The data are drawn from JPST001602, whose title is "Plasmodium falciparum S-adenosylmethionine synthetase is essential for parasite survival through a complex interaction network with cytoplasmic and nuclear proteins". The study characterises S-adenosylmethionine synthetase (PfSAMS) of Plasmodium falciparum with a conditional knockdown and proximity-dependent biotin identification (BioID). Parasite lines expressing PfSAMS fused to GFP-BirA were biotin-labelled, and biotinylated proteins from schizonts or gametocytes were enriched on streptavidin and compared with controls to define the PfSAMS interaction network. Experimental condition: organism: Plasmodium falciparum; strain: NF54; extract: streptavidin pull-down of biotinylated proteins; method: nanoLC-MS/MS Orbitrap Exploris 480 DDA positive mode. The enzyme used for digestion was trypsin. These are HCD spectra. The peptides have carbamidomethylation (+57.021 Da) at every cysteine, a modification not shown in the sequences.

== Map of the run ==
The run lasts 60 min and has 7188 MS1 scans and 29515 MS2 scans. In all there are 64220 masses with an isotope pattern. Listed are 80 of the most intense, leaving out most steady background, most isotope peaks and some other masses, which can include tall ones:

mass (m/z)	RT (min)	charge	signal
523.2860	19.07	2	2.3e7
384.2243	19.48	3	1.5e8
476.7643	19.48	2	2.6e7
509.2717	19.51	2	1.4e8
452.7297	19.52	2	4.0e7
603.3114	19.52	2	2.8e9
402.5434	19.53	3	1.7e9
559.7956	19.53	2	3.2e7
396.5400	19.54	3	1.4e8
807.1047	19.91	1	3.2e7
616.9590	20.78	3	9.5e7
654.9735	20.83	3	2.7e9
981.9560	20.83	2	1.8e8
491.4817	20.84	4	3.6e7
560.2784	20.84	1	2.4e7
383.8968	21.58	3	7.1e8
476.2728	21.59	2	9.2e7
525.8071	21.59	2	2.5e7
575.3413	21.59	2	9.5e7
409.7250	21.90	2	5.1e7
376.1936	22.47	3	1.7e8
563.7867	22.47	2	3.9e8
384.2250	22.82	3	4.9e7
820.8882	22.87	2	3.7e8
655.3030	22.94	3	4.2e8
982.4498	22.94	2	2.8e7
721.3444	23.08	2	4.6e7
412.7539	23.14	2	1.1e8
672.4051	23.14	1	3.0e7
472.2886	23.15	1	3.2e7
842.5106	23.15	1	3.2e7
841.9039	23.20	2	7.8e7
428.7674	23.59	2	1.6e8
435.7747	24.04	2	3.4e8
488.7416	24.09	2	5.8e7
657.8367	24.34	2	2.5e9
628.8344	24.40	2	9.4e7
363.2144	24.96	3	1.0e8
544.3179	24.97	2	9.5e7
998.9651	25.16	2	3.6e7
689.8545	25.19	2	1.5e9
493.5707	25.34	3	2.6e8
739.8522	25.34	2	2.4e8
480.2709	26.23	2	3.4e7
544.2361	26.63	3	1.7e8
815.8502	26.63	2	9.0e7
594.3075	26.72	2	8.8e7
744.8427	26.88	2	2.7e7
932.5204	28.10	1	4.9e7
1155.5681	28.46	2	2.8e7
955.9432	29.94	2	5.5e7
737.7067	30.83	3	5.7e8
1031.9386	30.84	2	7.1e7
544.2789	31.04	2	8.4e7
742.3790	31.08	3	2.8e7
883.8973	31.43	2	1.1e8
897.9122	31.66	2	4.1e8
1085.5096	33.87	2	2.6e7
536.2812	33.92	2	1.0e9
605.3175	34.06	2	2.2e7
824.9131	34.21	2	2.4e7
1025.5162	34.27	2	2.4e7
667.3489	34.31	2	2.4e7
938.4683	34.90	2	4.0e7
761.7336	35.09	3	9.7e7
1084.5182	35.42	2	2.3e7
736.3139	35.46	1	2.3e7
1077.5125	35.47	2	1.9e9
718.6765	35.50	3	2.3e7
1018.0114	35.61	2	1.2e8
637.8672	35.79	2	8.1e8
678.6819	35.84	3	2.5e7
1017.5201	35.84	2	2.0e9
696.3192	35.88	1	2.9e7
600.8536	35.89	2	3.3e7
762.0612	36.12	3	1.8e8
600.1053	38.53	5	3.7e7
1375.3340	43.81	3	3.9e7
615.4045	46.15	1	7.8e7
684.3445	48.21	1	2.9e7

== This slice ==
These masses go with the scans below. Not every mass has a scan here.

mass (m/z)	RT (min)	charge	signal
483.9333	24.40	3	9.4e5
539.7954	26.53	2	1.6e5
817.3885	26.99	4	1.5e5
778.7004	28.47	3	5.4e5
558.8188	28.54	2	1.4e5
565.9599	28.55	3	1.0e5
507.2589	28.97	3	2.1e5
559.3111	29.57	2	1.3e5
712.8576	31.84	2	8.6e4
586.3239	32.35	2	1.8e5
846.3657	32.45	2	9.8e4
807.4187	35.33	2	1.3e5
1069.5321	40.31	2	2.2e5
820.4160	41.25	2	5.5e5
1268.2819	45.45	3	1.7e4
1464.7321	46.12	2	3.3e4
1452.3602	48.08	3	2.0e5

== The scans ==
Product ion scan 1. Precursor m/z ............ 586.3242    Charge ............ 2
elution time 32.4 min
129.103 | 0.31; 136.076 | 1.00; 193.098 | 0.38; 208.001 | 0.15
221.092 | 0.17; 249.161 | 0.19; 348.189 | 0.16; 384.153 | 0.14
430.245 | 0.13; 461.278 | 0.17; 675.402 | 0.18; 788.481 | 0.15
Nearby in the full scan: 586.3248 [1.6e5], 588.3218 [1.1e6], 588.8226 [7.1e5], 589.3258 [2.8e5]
Peptide call: GYYLTILSNK
Est. probability: 99%
Fragment annotation: {"y1-H2O": 129.103, "Y immonium": 136.076, "a2": 193.098, "b2": 221.092, "y3": 348.189, "b3": 384.153, "y4": 461.278, "y6": 675.402, "y7": 788.481}

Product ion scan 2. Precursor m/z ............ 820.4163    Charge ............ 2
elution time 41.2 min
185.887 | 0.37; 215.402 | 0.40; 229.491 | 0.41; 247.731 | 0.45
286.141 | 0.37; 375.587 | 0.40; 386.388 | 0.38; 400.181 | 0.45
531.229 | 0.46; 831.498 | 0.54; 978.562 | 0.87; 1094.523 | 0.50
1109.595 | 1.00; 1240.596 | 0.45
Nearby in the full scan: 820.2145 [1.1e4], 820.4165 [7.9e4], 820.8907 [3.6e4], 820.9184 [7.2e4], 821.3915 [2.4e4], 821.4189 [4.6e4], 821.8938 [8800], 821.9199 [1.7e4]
Peptide call: DGINMMFTNISGVIK
Est. probability: 90%
Fragment annotation: {"b3": 286.141, "b4": 400.181, "b5": 531.229, "y8": 831.498, "y9": 978.562, "y10": 1109.595}

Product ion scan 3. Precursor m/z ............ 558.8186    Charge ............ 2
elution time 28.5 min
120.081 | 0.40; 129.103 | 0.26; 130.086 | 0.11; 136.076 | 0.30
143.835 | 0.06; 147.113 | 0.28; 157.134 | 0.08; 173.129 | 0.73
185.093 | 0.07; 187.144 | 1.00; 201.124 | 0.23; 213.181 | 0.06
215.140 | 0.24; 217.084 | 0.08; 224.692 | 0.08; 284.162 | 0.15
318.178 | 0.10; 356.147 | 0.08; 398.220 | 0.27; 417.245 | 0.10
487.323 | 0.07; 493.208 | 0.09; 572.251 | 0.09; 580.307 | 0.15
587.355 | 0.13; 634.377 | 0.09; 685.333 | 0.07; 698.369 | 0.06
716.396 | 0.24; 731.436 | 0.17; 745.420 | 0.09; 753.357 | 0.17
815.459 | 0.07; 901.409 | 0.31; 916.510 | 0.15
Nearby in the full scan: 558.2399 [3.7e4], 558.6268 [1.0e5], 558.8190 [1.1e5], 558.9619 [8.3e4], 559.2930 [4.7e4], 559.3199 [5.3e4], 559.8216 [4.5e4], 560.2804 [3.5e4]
Peptide call: SLTVEGLVNGK
Est. probability: 99%
Fragment annotation: {"y1-H2O": 129.103, "y1-NH3": 130.086, "y1": 147.113, "a2": 173.129, "b2": 201.124, "b3-H2O": 284.162, "y3": 318.178, "y4": 417.245, "y6": 587.355, "y7": 716.396, "y8": 815.459, "y9": 916.510}

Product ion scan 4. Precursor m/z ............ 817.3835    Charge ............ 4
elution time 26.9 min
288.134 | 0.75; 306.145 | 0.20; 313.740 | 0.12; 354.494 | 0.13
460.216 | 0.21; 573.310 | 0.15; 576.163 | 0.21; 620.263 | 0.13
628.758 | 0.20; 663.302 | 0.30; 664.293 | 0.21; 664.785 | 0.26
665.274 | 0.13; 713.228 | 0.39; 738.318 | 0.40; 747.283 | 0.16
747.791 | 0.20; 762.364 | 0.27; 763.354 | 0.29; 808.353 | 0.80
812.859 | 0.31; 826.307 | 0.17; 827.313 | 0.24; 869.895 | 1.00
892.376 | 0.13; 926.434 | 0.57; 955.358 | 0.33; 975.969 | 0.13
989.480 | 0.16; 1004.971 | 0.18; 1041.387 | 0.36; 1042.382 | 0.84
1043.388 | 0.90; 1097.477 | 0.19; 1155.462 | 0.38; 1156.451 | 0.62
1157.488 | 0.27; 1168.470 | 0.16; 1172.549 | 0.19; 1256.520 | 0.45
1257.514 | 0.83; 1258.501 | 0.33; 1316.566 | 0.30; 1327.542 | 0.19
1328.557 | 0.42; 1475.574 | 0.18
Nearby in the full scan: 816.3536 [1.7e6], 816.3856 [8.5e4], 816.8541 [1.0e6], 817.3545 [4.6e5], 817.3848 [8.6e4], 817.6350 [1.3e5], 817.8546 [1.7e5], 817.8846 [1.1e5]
Peptide call: KVQNLCGDDTADHAVNIVGYGNYVNSEGEK
Est. probability: 60%
Alternatives: something else 40%
Fragment annotation: {"y6": 663.302, "y7": 762.364, "b14++": 763.354, "b15++": 812.859, "b16++": 869.895, "b17++": 926.434, "b18++": 975.969, "y12": 1316.566}

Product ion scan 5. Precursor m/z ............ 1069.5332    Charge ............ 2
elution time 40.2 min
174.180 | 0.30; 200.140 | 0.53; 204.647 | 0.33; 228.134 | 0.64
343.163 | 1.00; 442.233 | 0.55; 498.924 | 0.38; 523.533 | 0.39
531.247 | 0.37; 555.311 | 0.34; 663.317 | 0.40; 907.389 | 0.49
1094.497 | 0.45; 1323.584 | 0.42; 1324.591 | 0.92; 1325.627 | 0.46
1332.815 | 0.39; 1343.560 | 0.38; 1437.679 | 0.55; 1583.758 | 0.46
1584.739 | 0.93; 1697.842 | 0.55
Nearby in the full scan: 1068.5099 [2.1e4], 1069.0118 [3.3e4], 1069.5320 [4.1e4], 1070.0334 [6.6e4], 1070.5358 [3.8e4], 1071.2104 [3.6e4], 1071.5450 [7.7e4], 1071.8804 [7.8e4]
Peptide call: NIDVLFLTESVDESCIQR
Est. probability: 90%
Fragment annotation: {"a2": 200.140, "b2": 228.134, "b3": 343.163, "b4": 442.233, "b5": 555.311, "y5": 663.317, "y7": 907.389, "y11": 1323.584, "y13": 1583.758}

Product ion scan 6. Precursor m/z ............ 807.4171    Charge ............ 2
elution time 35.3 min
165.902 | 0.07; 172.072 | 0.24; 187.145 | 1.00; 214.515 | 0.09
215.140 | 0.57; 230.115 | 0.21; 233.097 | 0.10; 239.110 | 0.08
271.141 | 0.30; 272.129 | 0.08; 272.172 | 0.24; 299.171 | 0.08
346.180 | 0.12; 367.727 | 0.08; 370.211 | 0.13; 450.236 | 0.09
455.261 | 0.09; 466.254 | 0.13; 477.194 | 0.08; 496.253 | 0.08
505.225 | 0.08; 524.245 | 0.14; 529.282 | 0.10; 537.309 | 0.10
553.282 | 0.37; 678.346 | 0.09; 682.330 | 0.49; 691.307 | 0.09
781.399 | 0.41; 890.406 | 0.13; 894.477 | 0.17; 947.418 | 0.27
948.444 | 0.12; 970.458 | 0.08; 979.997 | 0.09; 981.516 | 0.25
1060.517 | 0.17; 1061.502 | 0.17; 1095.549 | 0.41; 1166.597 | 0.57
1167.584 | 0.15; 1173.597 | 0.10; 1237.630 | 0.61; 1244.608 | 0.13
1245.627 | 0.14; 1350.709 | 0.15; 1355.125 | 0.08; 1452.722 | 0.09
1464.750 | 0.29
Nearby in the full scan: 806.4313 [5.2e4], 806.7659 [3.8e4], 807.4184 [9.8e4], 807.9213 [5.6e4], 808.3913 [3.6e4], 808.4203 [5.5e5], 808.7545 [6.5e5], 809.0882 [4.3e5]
Peptide call: GNVVAILGAQWGDEGK
Est. probability: 99%
Fragment annotation: {"b2": 172.072, "b3": 271.141, "b4": 370.211, "y5": 505.225, "b6-NH3": 537.309, "y6": 691.307, "y8": 890.406, "y9": 947.418, "y10": 1060.517, "y11": 1173.597}

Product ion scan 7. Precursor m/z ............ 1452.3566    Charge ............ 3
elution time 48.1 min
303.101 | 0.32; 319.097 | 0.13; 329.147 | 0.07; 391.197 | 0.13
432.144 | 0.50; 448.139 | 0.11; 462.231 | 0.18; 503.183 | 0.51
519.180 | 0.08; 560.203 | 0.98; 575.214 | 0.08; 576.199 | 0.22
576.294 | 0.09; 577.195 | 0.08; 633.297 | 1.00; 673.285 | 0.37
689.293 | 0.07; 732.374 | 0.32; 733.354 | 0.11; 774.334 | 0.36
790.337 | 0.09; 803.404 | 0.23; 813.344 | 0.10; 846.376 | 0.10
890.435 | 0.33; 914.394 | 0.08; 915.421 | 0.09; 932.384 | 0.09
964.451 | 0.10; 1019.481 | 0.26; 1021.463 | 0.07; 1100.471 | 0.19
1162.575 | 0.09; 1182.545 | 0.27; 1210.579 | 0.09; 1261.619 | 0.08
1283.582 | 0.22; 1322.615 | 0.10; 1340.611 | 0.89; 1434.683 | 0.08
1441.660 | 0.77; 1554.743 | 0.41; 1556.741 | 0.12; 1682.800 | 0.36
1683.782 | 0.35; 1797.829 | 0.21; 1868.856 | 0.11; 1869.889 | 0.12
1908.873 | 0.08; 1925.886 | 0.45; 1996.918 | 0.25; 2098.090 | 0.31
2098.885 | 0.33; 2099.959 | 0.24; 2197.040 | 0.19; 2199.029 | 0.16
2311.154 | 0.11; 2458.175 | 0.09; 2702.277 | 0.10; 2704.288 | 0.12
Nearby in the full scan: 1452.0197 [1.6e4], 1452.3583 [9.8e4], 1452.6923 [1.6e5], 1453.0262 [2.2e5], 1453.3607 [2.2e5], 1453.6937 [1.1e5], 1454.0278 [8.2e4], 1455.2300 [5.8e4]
Peptide call: no confident match

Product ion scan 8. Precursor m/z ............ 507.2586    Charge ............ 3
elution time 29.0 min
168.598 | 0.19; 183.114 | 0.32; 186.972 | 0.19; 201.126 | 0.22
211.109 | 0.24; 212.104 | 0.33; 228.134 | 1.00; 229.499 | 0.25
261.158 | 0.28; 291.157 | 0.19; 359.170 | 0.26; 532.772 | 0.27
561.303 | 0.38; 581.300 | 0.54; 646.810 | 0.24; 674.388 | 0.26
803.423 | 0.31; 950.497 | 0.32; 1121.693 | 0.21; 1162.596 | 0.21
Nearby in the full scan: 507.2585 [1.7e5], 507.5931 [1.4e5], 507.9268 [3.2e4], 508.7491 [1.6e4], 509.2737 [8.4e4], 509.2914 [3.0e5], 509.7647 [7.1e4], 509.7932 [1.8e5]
Peptide call: LNMPNFELGKDNK
Est. probability: 99%
Fragment annotation: {"b2-NH3": 211.109, "internal-PN": 212.104, "b2": 228.134, "y2": 261.158, "b3": 359.170, "y9++": 532.772, "y5": 561.303, "y10++": 581.300, "y11++": 646.810, "y6": 674.388, "y7": 803.423, "y8": 950.497}

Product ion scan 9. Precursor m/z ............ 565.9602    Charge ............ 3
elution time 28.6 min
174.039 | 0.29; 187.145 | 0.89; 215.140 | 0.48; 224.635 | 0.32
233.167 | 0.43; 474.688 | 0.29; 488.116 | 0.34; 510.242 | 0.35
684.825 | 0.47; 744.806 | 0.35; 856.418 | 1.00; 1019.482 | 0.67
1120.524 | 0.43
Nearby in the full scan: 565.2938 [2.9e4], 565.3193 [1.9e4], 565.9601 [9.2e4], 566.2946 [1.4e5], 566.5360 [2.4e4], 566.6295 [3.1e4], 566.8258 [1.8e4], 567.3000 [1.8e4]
Peptide call: LTIFTTYN(deam)GHAEVTK
Est. probability: 80%
Alternatives: something else 20%
Fragment annotation: {"a2": 187.145, "b2": 215.140, "y9++": 510.242, "y12++": 684.825, "y8": 856.418, "y9": 1019.482, "y10": 1120.524}

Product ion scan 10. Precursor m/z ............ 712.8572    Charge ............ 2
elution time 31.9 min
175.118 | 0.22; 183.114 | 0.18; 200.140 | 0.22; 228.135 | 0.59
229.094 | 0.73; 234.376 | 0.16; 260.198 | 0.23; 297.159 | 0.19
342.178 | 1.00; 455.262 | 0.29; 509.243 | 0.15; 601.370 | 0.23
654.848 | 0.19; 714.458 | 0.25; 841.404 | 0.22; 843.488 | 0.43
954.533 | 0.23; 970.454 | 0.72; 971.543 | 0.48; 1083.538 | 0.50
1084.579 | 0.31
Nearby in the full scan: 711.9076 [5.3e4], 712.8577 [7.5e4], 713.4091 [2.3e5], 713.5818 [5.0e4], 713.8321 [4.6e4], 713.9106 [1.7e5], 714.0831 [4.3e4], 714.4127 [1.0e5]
Peptide call: NNLIEYISSTDR
Est. probability: 90%
Fragment annotation: {"y1": 175.118, "internal-NL-CO": 200.140, "internal-NL": 228.135, "b2": 229.094, "b3": 342.178, "b4": 455.262, "y7": 841.404, "y8": 970.454, "y9": 1083.538}

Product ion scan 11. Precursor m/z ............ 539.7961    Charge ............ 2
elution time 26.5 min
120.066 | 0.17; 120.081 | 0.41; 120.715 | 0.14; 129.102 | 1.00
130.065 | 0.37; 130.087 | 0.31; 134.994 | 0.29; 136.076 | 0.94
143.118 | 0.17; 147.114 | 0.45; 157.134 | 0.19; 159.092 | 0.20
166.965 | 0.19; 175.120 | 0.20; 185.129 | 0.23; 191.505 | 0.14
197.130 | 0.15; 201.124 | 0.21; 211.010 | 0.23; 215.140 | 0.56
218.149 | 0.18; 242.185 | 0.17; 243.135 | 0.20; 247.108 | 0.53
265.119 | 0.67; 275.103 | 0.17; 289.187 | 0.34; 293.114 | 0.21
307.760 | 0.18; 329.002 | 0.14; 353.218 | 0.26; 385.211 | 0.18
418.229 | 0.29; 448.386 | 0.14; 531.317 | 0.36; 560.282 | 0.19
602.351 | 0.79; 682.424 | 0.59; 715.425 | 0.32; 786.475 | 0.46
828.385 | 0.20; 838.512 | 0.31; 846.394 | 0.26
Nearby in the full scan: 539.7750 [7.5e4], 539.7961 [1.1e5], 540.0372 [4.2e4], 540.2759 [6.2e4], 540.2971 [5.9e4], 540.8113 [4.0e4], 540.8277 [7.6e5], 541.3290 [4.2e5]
Peptide call: EYALAIEAAK
Est. probability: 99%
Fragment annotation: {"y1-H2O": 129.102, "y1-NH3": 130.087, "Y immonium": 136.076, "y1": 147.114, "internal-AL-CO": 157.134, "internal-AL": 185.129, "y2-NH3": 201.124, "internal-IE-CO": 215.140, "y2": 218.149, "internal-IE": 243.135, "a2": 265.119, "b2-H2O": 275.103, "y3": 289.187, "b2": 293.114, "internal-AIEA": 385.211, "y4": 418.229, "y5": 531.317, "y6": 602.351, "y7": 715.425, "y8": 786.475}

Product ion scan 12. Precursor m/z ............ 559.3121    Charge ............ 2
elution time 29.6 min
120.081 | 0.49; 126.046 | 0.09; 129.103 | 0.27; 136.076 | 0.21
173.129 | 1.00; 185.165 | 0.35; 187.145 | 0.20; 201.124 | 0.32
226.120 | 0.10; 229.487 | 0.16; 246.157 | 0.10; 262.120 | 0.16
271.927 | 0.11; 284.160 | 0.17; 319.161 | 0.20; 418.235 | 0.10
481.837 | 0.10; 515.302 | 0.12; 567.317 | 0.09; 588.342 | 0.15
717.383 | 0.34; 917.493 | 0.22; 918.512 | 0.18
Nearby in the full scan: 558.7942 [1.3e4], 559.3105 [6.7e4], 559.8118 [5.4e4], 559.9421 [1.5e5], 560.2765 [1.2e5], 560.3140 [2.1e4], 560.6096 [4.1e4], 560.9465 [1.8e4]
Compared with scan 3, the neutral mass is about 0.99 Da heavier. The peaks in common include that scan's b2. Moved by the same mass: scan 3's y3 to 319.161, y4 to 418.235, y6 to 588.342, y7 to 717.383, y9 to 917.493.
Peptide call: SLTVEGLVN(deam)GK
Est. probability: 95%
Fragment annotation: {"y1-H2O": 129.103, "a2": 173.129, "b2": 201.124, "b3-H2O": 284.160, "y3": 319.161, "y4": 418.235, "y6": 588.342, "y7": 717.383, "y9": 917.493}

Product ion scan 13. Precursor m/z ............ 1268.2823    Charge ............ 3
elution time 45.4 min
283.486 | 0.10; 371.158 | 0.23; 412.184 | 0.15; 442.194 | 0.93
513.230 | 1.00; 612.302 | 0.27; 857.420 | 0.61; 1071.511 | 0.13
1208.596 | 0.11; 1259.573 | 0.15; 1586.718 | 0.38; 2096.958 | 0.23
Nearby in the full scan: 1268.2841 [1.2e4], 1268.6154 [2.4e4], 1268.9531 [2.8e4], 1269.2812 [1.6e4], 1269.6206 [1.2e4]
Peptide call: (ac)-AEQAAVQPESVPTVGTVPQADVPTEGMDVPFGFFDK
Est. probability: 90%
Fragment annotation: {"b3": 371.158, "internal-PQAD": 412.184, "b4": 442.194, "b5": 513.230, "b6": 612.302, "y7": 857.420, "y9": 1071.511, "y11": 1259.573, "y14": 1586.718, "y19": 2096.958}

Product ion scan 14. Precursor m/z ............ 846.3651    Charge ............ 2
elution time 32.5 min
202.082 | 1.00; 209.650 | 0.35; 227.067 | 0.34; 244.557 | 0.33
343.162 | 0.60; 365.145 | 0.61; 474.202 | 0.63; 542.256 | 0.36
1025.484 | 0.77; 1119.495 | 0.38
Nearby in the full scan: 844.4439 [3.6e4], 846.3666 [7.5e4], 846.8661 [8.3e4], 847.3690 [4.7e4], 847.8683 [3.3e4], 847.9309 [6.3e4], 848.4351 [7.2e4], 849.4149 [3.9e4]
Peptide call: SNYMGNPWTEYMAK
Est. probability: 60%
Alternatives: something else 40%
Fragment annotation: {"b2": 202.082, "b3": 365.145, "y8": 1025.484}

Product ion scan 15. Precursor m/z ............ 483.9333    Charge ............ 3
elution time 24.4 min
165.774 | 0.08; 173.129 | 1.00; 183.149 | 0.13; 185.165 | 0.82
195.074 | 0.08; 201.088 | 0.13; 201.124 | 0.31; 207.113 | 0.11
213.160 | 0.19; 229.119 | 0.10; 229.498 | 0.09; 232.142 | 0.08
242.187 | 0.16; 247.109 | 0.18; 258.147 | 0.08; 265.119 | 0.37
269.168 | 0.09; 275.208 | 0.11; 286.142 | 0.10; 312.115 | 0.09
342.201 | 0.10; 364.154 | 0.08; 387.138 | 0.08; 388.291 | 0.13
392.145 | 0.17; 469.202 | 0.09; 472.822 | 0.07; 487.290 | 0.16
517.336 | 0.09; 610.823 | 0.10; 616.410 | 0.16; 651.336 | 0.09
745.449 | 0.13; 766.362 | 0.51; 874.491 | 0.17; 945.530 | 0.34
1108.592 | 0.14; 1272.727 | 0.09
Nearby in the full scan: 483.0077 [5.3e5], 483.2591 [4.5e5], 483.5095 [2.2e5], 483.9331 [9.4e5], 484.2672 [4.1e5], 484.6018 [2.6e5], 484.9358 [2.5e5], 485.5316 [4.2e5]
Peptide call: LVEYAEEVELKK
Est. probability: 99%
Fragment annotation: {"a2": 185.165, "b2": 213.160, "y2": 275.208, "b3": 342.201, "internal-EYA": 364.154, "y3": 388.291, "y4": 517.336, "y5": 616.410, "y6": 745.449, "y7": 874.491, "y8": 945.530, "y9": 1108.592}

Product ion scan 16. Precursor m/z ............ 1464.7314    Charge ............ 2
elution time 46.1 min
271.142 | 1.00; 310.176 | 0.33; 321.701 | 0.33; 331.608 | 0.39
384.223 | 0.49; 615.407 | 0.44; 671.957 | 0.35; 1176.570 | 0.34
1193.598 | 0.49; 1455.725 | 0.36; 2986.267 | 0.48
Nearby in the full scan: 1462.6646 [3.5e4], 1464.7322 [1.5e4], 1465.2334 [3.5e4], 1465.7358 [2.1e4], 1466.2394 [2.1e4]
Peptide call: GVNIINEGDYGDLLYVIDQGEVEIYK
Est. probability: 60%
Alternatives: something else 40%
Fragment annotation: {"b3": 271.142, "y2": 310.176, "b4": 384.223, "y10-NH3": 1176.570, "y10": 1193.598, "y12": 1455.725}

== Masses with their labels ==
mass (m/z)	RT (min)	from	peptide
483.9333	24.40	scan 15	LVEYAEEVELKK
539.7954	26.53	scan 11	EYALAIEAAK
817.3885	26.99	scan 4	KVQNLCGDDTADHAVNIVGYGNYVNSEGEK (uncertain)
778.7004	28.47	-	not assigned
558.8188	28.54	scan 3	SLTVEGLVNGK
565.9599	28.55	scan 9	LTIFTTYN(deam)GHAEVTK (uncertain)
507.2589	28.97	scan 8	LNMPNFELGKDNK
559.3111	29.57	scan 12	SLTVEGLVN(deam)GK
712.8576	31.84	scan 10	NNLIEYISSTDR
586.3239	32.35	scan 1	GYYLTILSNK
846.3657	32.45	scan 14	SNYMGNPWTEYMAK (uncertain)
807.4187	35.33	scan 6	GNVVAILGAQWGDEGK
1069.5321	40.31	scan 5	NIDVLFLTESVDESCIQR
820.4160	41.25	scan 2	DGINMMFTNISGVIK
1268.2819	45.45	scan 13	(ac)-AEQAAVQPESVPTVGTVPQADVPTEGMDVPFGFFDK
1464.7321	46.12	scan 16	GVNIINEGDYGDLLYVIDQGEVEIYK (uncertain)
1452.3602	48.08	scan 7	not assigned